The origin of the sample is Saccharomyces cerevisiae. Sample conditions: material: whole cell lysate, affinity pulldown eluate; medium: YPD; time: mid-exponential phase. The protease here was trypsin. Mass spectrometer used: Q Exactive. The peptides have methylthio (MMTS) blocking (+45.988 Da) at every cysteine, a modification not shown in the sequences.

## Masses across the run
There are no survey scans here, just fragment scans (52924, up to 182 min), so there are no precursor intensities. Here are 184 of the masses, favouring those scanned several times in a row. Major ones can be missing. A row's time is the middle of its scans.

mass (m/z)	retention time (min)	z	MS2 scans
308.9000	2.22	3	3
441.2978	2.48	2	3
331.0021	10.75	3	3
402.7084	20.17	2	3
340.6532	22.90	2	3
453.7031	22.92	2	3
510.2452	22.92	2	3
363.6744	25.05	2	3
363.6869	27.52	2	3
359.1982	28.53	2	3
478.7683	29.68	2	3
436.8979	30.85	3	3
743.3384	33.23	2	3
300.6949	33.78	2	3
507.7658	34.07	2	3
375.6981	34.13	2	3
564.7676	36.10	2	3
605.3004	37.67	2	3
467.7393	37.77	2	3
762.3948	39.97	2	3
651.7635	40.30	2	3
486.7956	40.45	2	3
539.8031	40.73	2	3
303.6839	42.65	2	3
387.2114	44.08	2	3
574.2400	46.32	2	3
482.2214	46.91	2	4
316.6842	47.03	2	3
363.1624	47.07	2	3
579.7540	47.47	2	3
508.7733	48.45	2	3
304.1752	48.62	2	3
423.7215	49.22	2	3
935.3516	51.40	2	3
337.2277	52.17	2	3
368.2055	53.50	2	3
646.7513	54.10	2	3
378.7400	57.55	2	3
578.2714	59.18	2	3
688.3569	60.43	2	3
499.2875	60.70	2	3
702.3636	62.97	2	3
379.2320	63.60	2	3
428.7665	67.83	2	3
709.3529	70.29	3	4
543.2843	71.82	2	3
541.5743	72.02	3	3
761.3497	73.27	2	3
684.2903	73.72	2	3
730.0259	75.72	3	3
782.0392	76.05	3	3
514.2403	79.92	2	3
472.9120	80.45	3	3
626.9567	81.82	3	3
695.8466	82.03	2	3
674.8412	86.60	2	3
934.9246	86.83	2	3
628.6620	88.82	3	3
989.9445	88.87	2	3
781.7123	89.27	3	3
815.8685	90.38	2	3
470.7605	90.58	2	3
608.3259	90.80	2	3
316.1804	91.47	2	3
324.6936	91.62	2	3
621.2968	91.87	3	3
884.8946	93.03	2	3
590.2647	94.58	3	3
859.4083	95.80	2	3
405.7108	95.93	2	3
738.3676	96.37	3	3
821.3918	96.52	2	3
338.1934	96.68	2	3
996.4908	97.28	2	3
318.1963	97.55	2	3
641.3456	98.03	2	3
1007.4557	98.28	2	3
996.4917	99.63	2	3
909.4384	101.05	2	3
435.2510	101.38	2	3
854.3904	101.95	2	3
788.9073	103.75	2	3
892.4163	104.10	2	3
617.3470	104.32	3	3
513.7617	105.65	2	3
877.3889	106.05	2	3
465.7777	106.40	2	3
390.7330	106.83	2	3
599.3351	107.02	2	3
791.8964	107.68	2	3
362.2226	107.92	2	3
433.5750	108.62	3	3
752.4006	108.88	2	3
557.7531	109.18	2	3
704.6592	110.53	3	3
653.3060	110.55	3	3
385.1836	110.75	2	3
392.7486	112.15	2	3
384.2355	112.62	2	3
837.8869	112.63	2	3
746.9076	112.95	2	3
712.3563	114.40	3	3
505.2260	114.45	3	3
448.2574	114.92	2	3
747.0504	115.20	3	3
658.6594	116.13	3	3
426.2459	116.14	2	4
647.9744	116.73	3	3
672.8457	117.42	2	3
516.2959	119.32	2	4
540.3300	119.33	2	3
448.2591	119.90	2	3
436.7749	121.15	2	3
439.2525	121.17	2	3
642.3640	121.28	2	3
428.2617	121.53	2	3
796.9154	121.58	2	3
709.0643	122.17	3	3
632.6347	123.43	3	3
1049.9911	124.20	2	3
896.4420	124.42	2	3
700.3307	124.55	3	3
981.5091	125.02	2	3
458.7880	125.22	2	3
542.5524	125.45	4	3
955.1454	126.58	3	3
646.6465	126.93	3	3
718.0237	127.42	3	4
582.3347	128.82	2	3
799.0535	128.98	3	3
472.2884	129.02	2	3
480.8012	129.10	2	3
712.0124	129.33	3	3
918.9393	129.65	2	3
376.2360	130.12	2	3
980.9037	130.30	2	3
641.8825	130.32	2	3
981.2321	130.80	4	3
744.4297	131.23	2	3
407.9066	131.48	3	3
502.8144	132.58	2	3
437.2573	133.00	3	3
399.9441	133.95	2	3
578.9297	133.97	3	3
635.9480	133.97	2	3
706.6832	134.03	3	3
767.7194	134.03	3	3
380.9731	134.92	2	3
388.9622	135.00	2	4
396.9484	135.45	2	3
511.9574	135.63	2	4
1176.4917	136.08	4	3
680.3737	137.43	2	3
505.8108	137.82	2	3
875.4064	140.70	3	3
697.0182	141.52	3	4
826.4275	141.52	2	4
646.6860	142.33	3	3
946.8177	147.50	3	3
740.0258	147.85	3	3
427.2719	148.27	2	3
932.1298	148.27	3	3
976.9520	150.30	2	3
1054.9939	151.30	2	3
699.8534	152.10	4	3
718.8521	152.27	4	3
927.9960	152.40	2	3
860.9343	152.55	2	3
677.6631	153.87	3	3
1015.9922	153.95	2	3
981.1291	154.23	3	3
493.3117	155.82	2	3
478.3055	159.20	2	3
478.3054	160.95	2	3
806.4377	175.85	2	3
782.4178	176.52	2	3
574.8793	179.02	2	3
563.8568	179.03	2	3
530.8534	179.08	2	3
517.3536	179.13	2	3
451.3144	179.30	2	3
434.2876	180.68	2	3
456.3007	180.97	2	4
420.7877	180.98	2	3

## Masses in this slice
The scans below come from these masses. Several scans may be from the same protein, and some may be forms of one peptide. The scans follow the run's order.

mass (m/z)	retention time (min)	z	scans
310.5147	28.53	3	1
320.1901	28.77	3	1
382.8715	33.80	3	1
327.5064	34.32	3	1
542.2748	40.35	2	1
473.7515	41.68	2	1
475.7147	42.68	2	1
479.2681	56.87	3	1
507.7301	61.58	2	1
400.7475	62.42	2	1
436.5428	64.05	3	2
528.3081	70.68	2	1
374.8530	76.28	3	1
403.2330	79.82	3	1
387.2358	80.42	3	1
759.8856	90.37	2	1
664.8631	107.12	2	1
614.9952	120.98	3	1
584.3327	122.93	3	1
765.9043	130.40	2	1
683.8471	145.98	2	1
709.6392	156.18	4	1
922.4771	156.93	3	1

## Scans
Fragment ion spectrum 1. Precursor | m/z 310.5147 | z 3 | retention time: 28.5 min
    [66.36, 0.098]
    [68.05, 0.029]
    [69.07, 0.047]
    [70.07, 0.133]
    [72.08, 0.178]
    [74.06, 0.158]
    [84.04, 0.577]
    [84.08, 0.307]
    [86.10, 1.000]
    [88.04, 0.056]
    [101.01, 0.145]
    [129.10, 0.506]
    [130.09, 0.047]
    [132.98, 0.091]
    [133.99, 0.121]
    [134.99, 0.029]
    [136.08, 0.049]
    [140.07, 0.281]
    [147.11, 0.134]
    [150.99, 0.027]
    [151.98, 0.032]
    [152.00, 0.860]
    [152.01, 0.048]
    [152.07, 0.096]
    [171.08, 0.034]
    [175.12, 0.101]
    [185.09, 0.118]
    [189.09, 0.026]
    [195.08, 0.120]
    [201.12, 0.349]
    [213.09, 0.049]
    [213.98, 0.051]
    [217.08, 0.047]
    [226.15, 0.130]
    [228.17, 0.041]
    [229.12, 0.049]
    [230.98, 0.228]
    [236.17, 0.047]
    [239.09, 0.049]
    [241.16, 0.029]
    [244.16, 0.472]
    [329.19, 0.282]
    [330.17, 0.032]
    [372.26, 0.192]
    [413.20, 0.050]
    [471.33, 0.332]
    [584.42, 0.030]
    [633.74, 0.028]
Peptide: ETDIVKPK
ID confidence: high
From: Multiprotein-bridging factor 1 (MBF1, O14467)
Annotation: 147.11 -> y1 +K; 74.06 -> y1^2+; 244.16 -> y2 +P; 372.26 -> y3 +K; 471.33 -> y4 +V; 236.17 -> y4^2+; 584.42 -> y5 +I; 129.10 -> y1-H2O; 130.09 -> y1-NH3; 226.15 -> y2-H2O; 213.09 -> b2-H2O; 330.17 -> int(TDI); 70.07 -> Imm-P; 72.08 -> Imm-V; 84.04 -> Imm-E-H2O; 84.08 -> Imm-K-NH3; 86.10 -> Imm-L/I; 88.04 -> Imm-D

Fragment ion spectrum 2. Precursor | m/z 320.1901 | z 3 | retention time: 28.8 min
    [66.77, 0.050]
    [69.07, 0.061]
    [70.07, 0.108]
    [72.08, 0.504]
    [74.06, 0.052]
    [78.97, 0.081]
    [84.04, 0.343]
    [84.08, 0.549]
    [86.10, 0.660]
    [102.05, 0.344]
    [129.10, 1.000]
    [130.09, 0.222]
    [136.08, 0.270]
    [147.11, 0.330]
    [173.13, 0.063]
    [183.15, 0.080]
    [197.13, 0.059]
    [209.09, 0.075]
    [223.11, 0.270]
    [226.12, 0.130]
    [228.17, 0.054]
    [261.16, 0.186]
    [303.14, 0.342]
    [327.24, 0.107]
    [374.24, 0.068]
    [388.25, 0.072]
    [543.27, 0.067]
Peptide: KVVEEINK
ID confidence: high
From: Protein SCP160 (SCP160, P06105)
Annotation: 147.11 -> y1 +K; 74.06 -> y1^2+; 261.16 -> y2 +N; 374.24 -> y3 +I; 228.17 -> b2 +KV; 327.24 -> b3 +V; 129.10 -> y1-H2O; 130.09 -> y1-NH3; 72.08 -> Imm-V; 84.04 -> Imm-E-H2O; 84.08 -> Imm-K-NH3; 86.10 -> Imm-L/I; 102.05 -> Imm-E

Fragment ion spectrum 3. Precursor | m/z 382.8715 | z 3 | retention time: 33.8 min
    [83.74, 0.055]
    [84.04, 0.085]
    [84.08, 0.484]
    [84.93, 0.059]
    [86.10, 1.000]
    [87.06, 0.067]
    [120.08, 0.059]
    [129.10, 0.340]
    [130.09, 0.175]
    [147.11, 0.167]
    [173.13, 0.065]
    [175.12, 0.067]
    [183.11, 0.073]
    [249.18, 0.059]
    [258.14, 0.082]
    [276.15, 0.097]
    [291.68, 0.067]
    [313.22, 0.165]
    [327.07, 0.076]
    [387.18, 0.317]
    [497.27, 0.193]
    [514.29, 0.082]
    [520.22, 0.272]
Peptide: KLASNLDEEK
ID confidence: high
From: Protein SCP160 (SCP160, P06105)
Annotation: 147.11 -> y1 +K; 276.15 -> y2 +E; 520.22 -> y4 +DE; 313.22 -> b3 +KLA; 514.29 -> b5 +SN; 129.10 -> y1-H2O; 130.09 -> y1-NH3; 258.14 -> y2-H2O; 387.18 -> y3-H2O; 497.27 -> b5-NH3; 84.04 -> Imm-E-H2O; 84.08 -> Imm-K-NH3; 86.10 -> Imm-L/I; 87.06 -> Imm-N

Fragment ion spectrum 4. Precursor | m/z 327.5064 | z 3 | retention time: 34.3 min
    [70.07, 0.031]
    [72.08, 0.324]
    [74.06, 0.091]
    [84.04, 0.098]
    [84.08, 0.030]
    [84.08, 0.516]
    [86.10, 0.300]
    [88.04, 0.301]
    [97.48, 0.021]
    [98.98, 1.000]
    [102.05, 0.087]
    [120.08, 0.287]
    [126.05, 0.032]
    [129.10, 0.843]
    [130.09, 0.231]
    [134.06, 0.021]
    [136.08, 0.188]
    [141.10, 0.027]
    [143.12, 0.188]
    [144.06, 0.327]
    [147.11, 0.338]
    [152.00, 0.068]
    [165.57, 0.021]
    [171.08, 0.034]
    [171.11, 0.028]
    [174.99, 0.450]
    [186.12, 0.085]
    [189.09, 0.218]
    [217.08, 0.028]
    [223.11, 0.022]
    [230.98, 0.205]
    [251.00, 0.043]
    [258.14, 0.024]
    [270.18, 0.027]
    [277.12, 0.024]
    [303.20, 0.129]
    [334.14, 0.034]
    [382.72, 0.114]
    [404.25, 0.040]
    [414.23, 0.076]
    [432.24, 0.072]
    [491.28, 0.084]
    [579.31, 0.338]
Peptide: DTGKFEGVK
ID confidence: high
From: Rab GDP-dissociation inhibitor (GDI1, P39958)
Annotation: 147.11 -> y1 +K; 74.06 -> y1^2+; 303.20 -> y3 +GV; 432.24 -> y4 +E; 579.31 -> y5 +F; 382.72 -> y7^2+ +GK; 217.08 -> b2 +DT; 129.10 -> y1-H2O; 130.09 -> y1-NH3; 414.23 -> y4-H2O; 88.04 -> a1; 189.09 -> a2; 334.14 -> int(FEG); 72.08 -> Imm-V; 84.04 -> Imm-E-H2O; 84.08 -> Imm-K-NH3; 102.05 -> Imm-E; 120.08 -> Imm-F

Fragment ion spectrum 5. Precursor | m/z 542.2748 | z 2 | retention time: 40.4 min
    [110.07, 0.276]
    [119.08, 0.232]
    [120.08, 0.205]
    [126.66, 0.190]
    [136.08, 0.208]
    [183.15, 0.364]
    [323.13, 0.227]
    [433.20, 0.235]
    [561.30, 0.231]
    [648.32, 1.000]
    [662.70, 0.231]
Peptide: (pyro)-QNPISKEER
ID confidence: high
From: Rab GDP-dissociation inhibitor (GDI1, P39958)
Annotation: 433.20 -> y3 +EER; 561.30 -> y4 +K; 648.32 -> y5 +S; 323.13 -> b3 +(pyro)-QNP

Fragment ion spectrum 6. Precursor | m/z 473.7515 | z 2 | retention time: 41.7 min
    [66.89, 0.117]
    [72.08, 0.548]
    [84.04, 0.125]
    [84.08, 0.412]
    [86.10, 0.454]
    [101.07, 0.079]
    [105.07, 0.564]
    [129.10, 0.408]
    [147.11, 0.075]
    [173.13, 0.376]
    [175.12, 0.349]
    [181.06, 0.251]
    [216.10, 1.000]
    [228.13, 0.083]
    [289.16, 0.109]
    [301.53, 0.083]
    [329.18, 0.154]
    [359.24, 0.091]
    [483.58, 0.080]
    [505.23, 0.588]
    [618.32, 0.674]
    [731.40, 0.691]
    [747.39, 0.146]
Peptide: SQLLSENR
ID confidence: high
From: Signal recognition particle subunit SRP54 (SRP54, P20424)
Annotation: 175.12 -> y1 +R; 289.16 -> y2 +N; 505.23 -> y4 +SE; 618.32 -> y5 +L; 731.40 -> y6 +L; 216.10 -> b2 +SQ; 329.18 -> b3 +L; 84.04 -> Imm-E-H2O; 86.10 -> Imm-L/I; 101.07 -> Imm-Q

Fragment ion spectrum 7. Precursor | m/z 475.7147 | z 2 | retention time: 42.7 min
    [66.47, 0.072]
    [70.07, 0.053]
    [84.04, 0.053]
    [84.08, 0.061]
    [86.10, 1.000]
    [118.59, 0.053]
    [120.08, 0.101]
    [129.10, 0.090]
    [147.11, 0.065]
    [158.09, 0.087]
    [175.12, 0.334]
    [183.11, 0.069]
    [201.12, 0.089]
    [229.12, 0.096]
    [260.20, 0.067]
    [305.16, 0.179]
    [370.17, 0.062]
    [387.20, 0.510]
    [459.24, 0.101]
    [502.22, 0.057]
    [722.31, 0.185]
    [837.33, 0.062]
Peptide: LDGYDPDR
ID confidence: high
From: Serine--tRNA ligase, cytoplasmic (SES1, P07284)
Annotation: 175.12 -> y1 +R; 387.20 -> y3 +PD; 502.22 -> y4 +D; 722.31 -> y6 +GY; 837.33 -> y7 +D; 229.12 -> b2 +LD; 158.09 -> y1-NH3; 370.17 -> y3-NH3; 201.12 -> a2; 70.07 -> Imm-P; 86.10 -> Imm-L/I

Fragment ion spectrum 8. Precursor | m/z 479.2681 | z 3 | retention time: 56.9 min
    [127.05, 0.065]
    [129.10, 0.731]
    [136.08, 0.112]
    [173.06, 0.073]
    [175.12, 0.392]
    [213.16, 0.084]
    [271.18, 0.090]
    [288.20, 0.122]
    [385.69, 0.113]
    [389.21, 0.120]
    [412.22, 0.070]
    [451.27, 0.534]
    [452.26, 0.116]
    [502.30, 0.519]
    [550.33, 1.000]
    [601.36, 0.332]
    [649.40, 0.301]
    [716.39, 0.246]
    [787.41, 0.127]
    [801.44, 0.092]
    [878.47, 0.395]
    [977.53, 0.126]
Peptide: KSDKVNDVVYIR
ID confidence: high
From: Protein SCP160 (SCP160, P06105)
Annotation: 175.12 -> y1 +R; 288.20 -> y2 +I; 451.27 -> y3 +Y; 550.33 -> y4 +V; 649.40 -> y5 +V; 878.47 -> y7 +ND; 977.53 -> y8 +V; 787.41 -> b7; 271.18 -> y2-NH3; 385.69 -> b7-NH3^2+; 136.08 -> Imm-Y

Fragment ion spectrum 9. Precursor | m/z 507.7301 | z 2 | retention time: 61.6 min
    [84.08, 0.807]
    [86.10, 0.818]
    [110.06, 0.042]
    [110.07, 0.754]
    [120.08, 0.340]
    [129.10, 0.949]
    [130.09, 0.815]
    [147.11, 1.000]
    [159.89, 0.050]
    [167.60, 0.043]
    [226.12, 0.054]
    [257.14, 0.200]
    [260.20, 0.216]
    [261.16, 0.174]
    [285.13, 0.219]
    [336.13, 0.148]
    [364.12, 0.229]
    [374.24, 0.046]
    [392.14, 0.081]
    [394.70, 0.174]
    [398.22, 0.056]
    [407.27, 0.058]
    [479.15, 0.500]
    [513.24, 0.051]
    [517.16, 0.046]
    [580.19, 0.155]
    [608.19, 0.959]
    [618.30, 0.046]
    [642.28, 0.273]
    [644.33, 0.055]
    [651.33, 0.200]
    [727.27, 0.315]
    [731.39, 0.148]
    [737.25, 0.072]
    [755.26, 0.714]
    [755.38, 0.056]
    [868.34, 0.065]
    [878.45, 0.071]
Peptide: (pyro)-QDHDEFLK
ID confidence: high
From: Aromatic/aminoadipate aminotransferase 1 (ARO8, P53090)
Annotation: 147.11 -> y1 +K; 260.20 -> y2 +L; 407.27 -> y3 +F; 651.33 -> y5 +DE; 394.70 -> y6^2+ +H; 364.12 -> b3 +(pyro)-QDH; 479.15 -> b4 +D; 608.19 -> b5 +E; 755.26 -> b6 +F; 868.34 -> b7 +L; 129.10 -> y1-H2O; 130.09 -> y1-NH3; 737.25 -> b6-H2O; 336.13 -> a3; 580.19 -> a5; 727.27 -> a6; 392.14 -> int(DEF); 84.08 -> Imm-K-NH3; 86.10 -> Imm-L/I; 110.07 -> Imm-H; 120.08 -> Imm-F

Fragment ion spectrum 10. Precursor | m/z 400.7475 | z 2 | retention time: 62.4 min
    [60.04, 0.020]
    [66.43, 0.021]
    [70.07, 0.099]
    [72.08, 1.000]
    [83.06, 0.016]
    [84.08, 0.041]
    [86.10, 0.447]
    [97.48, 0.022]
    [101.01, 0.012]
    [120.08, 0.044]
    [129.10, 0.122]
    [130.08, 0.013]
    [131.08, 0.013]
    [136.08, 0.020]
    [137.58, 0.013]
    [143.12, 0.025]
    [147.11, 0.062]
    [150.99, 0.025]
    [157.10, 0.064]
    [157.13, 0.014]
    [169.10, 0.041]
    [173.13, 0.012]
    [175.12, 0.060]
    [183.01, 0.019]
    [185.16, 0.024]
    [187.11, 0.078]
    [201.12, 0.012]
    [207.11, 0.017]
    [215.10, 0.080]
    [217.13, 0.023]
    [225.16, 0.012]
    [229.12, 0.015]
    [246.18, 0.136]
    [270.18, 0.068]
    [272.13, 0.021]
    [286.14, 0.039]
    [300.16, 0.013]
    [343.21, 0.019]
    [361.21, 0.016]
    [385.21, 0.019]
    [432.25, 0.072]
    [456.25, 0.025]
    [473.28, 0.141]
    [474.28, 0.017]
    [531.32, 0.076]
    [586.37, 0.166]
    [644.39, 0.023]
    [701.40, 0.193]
Peptide: VGLVADVK
ID confidence: high
From: Aminopeptidase 2, mitochondrial (APE2, P32454)
Annotation: 147.11 -> y1 +K; 246.18 -> y2 +V; 361.21 -> y3 +D; 432.25 -> y4 +A; 531.32 -> y5 +V; 644.39 -> y6 +L; 157.10 -> b2 +VG; 270.18 -> b3 +L; 130.08 -> y1-NH3; 129.10 -> a2; 187.11 -> int(DV-CO); 215.10 -> int(DV); 286.14 -> int(VAD); 385.21 -> int(VADV); 72.08 -> Imm-V; 84.08 -> Imm-K-NH3; 86.10 -> Imm-L/I

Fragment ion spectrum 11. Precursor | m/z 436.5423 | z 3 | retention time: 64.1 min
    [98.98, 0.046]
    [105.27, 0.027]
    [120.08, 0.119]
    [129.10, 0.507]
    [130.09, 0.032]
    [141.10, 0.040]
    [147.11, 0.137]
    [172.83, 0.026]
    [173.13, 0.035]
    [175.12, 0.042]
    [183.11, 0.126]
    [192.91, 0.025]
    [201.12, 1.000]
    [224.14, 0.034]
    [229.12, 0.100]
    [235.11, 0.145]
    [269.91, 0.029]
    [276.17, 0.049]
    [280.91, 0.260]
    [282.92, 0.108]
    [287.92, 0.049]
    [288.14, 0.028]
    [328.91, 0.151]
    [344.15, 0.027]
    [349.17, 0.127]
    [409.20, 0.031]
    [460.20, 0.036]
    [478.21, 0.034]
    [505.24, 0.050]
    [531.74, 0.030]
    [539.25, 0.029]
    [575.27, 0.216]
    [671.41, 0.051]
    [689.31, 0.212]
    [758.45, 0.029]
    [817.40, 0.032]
Peptide: DLDFKNPESDK
ID confidence: high
From: Enolase 2 (ENO2, P00925)
Annotation: 147.11 -> y1 +K; 349.17 -> y3 +SD; 478.21 -> y4 +E; 575.27 -> y5 +P; 288.14 -> y5^2+; 689.31 -> y6 +N; 817.40 -> y7 +K; 409.20 -> y7^2+; 229.12 -> b2 +DL; 344.15 -> b3 +D; 129.10 -> y1-H2O; 130.09 -> y1-NH3; 460.20 -> y4-H2O; 531.74 -> y9-NH3^2+; 201.12 -> a2; 276.17 -> int(FK); 505.24 -> int(DFKN); 120.08 -> Imm-F

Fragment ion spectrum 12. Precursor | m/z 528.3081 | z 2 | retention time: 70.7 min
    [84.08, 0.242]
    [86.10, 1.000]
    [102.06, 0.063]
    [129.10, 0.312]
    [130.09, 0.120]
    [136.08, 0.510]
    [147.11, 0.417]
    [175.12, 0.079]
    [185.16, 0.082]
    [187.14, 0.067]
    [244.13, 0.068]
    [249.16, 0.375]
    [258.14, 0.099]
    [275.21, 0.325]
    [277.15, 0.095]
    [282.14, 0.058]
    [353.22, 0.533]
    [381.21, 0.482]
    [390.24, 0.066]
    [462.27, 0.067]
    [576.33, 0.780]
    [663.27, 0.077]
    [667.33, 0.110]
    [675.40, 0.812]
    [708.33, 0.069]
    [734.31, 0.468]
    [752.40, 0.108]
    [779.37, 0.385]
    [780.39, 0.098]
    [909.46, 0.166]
Peptide: (pyro)-QGLVVSVDKK
ID confidence: high
From: Multiprotein-bridging factor 1 (MBF1, O14467)
Annotation: 147.11 -> y1 +K; 275.21 -> y2 +K; 390.24 -> y3 +D; 576.33 -> y5 +SV; 675.40 -> y6 +V; 282.14 -> b3 +(pyro)-QGL; 381.21 -> b4 +V; 129.10 -> y1-H2O; 130.09 -> y1-NH3; 462.27 -> b5-H2O; 353.22 -> a4; 244.13 -> int(DK); 84.08 -> Imm-K-NH3; 86.10 -> Imm-L/I

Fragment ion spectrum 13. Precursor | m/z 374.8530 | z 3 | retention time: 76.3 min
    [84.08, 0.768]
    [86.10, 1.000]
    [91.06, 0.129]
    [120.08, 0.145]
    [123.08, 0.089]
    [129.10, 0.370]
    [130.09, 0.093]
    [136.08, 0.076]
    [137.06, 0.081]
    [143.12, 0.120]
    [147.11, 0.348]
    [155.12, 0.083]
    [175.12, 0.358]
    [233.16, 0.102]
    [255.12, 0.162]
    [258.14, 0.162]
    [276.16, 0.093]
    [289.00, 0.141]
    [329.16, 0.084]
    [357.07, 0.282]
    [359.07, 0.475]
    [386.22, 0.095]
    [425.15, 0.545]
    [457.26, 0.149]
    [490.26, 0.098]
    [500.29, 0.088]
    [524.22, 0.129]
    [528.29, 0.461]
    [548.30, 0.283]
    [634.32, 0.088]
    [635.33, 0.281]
Peptide: KWAAAAVCEK
ID confidence: high
From: Large ribosomal subunit protein eL14A (RPL14A, P36105)
Annotation: 147.11 -> y1 +K; 276.16 -> y2 +E; 425.15 -> y3 +C; 524.22 -> y4 +V; 386.22 -> b3 +KWA; 457.26 -> b4 +A; 528.29 -> b5 +A; 129.10 -> y1-H2O; 130.09 -> y1-NH3; 258.14 -> y2-H2O; 84.08 -> Imm-K-NH3

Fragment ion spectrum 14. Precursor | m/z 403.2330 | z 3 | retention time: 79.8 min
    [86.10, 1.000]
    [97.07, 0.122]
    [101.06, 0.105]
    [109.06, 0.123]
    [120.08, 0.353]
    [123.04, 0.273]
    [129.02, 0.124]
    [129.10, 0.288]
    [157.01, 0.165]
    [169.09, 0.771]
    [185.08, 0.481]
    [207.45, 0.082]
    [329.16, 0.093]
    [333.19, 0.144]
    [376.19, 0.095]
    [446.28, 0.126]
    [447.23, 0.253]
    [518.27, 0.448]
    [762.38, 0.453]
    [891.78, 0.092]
Peptide: unidentified

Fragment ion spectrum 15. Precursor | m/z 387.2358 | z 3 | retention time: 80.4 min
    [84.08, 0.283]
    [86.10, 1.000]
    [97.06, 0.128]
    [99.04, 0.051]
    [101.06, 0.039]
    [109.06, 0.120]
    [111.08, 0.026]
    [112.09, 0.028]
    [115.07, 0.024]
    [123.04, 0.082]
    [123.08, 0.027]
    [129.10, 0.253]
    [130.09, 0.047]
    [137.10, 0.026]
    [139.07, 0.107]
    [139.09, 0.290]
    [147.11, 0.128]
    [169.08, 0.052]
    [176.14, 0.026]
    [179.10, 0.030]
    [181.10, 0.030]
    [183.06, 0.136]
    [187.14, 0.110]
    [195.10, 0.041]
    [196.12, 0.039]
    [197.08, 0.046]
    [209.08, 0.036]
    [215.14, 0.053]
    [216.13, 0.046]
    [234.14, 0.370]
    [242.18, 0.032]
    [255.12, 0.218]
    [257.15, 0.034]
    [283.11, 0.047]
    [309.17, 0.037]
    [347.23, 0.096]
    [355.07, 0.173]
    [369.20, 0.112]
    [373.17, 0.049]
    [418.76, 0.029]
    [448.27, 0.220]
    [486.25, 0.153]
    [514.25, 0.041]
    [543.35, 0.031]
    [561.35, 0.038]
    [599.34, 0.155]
Peptide: LKEDILTISK
ID confidence: high
From: Dynein light chain 1, cytoplasmic (DYN2, Q02647)
Annotation: 147.11 -> y1 +K; 234.14 -> y2 +S; 347.23 -> y3 +I; 448.27 -> y4 +T; 561.35 -> y5 +L; 242.18 -> b2 +LK; 486.25 -> b4 +ED; 599.34 -> b5 +I; 129.10 -> y1-H2O; 130.09 -> y1-NH3; 216.13 -> y2-H2O; 109.06 -> y2-NH3^2+; 543.35 -> y5-H2O; 187.14 -> int(LT-CO); 215.14 -> int(LT); 373.17 -> int(KED); 84.08 -> Imm-K-NH3; 86.10 -> Imm-L/I

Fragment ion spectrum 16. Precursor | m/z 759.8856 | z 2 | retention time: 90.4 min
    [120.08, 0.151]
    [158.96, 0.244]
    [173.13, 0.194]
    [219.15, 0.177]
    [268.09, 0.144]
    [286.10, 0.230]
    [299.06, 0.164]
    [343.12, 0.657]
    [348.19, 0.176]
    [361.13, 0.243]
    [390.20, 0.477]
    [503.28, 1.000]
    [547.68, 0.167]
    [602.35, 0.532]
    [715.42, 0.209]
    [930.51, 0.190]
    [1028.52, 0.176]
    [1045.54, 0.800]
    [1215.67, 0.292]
Peptide: DSTGIDNTLVLNEK
ID confidence: high
From: Alanine/arginine aminopeptidase (AAP1, P37898)
Annotation: 390.20 -> y3 +NEK; 503.28 -> y4 +L; 602.35 -> y5 +V; 715.42 -> y6 +L; 930.51 -> y8 +NT; 1045.54 -> y9 +D; 1215.67 -> y11 +GI; 361.13 -> b4; 1028.52 -> y9-NH3; 286.10 -> b3-H2O; 343.12 -> b4-H2O

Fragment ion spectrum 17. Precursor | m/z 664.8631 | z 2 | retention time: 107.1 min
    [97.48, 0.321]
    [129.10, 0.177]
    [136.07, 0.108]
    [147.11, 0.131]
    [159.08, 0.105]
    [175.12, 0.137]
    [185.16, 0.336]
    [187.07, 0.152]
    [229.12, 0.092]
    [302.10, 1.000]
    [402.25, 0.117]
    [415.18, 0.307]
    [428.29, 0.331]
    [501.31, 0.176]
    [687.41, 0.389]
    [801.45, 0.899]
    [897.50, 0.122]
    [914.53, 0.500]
Peptide: DADLLNSVVVQR
ID confidence: high
From: UBX domain-containing protein 1 (SHP1, P34223)
Annotation: 175.12 -> y1 +R; 402.25 -> y3 +VQ; 501.31 -> y4 +V; 687.41 -> y6 +SV; 801.45 -> y7 +N; 914.53 -> y8 +L; 187.07 -> b2 +DA; 302.10 -> b3 +D; 415.18 -> b4 +L; 897.50 -> y8-NH3; 159.08 -> a2; 229.12 -> int(DL)

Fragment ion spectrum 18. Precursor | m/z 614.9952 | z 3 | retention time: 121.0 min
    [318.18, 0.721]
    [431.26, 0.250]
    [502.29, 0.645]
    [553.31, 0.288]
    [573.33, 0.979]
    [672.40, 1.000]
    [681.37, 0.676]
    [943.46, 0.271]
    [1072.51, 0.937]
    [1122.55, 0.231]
Peptide: VRAPEQFDEVVAAIGNK
ID confidence: high
From: 5-methyltetrahydropteroyltriglutamate--homocysteine methyltransferase (MET6, P05694)
Annotation: 318.18 -> y3 +GNK; 431.26 -> y4 +I; 502.29 -> y5 +A; 573.33 -> y6 +A; 672.40 -> y7 +V; 553.31 -> b5; 681.37 -> b6 +Q; 943.46 -> b8 +FD; 1072.51 -> b9 +E

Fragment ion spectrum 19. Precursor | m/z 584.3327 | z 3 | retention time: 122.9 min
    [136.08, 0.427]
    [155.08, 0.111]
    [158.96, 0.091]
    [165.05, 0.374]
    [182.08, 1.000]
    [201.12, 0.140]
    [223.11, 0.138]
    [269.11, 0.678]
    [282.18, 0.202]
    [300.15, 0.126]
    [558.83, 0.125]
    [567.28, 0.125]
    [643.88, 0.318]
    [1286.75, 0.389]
Peptide: ELGIHTRPVLLGPVSY
ID confidence: fairly high
From: 5-methyltetrahydropteroyltriglutamate--homocysteine methyltransferase (MET6, P05694)
Annotation: 182.08 -> y1 +Y; 269.11 -> y2 +S; 300.15 -> b3 +ELG; 558.83 -> b10^2+; 1286.75 -> b12 +LG; 643.88 -> b12^2+; 155.08 -> int(GP); 136.08 -> Imm-Y

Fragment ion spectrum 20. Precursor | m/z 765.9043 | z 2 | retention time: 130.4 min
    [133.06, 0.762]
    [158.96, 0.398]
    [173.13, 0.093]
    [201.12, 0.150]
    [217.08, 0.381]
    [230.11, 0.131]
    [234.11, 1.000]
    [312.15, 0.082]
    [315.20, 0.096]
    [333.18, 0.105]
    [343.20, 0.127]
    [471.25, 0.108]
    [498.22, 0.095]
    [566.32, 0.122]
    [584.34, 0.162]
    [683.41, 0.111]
Peptide: TAGIQIVADDLTVTN
ID confidence: high
From: Enolase 2 (ENO2, P00925) (or a close relative)
Annotation: 133.06 -> y1 +N; 234.11 -> y2 +T; 333.18 -> y3 +V; 230.11 -> b3 +TAG; 343.20 -> b4 +I; 471.25 -> b5 +Q; 584.34 -> b6 +I; 683.41 -> b7 +V; 217.08 -> y2-NH3; 566.32 -> b6-H2O; 315.20 -> a4; 173.13 -> int(TV-CO); 201.12 -> int(TV)

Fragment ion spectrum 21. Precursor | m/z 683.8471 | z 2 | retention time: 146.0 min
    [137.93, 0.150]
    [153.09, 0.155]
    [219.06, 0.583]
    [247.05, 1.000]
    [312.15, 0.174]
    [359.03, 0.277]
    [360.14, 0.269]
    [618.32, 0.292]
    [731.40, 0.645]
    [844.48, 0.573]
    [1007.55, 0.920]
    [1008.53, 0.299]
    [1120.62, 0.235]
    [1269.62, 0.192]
Peptide: PCIYLINLSER
ID confidence: high
From: Obg-like ATPase 1 (OLA1, P38219)
Annotation: 618.32 -> y5; 731.40 -> y6 +I; 844.48 -> y7 +L; 1007.55 -> y8 +Y; 1120.62 -> y9 +I; 1269.62 -> y10 +C; 247.05 -> b2 +PC; 360.14 -> b3 +I; 219.06 -> a2

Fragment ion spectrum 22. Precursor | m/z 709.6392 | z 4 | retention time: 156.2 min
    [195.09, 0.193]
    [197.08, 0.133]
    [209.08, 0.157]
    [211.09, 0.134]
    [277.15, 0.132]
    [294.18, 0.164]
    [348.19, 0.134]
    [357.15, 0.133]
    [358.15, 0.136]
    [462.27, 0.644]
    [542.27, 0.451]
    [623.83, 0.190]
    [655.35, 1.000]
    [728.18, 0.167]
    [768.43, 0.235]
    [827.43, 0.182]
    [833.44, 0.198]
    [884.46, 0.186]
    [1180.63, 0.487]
Peptide: GHYLAIISTIIETDKPHIELEPAFK
ID confidence: fairly high
From: Rab GDP-dissociation inhibitor (GDI1, P39958)
Annotation: 294.18 -> y2 +FK; 462.27 -> y4 +PA; 833.44 -> y7 +ELE; 1180.63 -> y10 +PHI; 827.43 -> y14^2+; 195.09 -> b2 +GH; 358.15 -> b3 +Y; 542.27 -> b5 +LA; 655.35 -> b6 +I; 768.43 -> b7 +I; 277.15 -> y2-NH3; 348.19 -> y3-NH3

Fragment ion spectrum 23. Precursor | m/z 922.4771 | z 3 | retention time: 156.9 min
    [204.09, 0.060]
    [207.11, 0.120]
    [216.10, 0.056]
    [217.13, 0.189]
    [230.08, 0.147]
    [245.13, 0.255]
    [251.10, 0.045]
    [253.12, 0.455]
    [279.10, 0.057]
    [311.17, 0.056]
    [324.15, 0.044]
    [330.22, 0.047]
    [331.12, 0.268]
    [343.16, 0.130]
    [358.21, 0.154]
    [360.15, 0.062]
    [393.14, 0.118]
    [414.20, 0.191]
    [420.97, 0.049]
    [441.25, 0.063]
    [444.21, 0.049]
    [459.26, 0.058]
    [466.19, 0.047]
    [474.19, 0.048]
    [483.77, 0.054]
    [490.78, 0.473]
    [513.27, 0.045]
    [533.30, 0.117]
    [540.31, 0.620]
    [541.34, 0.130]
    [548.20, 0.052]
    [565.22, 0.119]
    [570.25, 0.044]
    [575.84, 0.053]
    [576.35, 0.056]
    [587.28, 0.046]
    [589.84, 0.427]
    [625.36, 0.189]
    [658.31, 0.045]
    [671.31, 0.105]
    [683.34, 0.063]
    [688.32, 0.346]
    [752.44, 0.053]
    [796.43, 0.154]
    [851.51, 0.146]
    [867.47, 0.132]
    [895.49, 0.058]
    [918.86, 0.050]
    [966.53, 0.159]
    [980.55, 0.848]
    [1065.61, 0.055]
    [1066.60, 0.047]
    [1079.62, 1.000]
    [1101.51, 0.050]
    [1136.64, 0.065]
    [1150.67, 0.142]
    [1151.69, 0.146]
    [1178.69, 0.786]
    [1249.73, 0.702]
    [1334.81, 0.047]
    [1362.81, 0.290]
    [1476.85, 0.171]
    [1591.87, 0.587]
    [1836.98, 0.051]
Peptide: none found

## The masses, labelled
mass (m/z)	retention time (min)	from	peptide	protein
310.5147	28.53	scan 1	ETDIVKPK	MBF1
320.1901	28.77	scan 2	KVVEEINK	SCP160
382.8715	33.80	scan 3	KLASNLDEEK	SCP160
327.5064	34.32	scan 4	DTGKFEGVK	GDI1
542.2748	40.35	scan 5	(pyro)-QNPISKEER	GDI1
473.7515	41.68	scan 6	SQLLSENR	SRP54
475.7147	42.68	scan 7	LDGYDPDR	SES1
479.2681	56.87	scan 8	KSDKVNDVVYIR	SCP160
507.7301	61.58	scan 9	(pyro)-QDHDEFLK	ARO8
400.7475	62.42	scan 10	VGLVADVK	APE2
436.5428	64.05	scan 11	DLDFKNPESDK	ENO2
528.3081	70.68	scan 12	(pyro)-QGLVVSVDKK	MBF1
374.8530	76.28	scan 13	KWAAAAVCEK	RPL14A
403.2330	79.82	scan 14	no label	-
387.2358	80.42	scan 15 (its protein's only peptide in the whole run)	LKEDILTISK	DYN2 (rests on one peptide)
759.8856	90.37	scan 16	DSTGIDNTLVLNEK	AAP1
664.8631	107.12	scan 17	DADLLNSVVVQR	SHP1
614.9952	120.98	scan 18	VRAPEQFDEVVAAIGNK	MET6
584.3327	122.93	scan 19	ELGIHTRPVLLGPVSY	MET6
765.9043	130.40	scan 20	TAGIQIVADDLTVTN	ENO2 (or a close relative)
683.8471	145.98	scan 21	PCIYLINLSER	OLA1
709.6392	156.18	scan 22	GHYLAIISTIIETDKPHIELEPAFK	GDI1
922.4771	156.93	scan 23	no label	-

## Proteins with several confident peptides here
- Scans 1 and 12: 2 peptides of Multiprotein-bridging factor 1 (MBF1, O14467). These scans cover residues 38-47 and 68-75 of its 151 residues.
- Scans 2, 3 and 8: 3 peptides of Protein SCP160 (SCP160, P06105). These scans cover residues 322-331, 924-931 and 1192-1203 of its 1222 residues.
- Scans 4, 5 and 22: 3 peptides of Rab GDP-dissociation inhibitor (GDI1, P39958). These scans cover residues 62-70, 271-279 and 358-382 of its 451 residues.
- Scans 11 and 20: 2 peptides of Enolase 2 (ENO2, P00925). These scans cover residues 260-270 and 313-327 of its 437 residues. 1 of the peptides could also come from a close relative.
- Scans 18 and 19: 2 peptides of 5-methyltetrahydropteroyltriglutamate--homocysteine methyltransferase (MET6, P05694). These scans cover residues 156-171 and 276-292 of its 767 residues.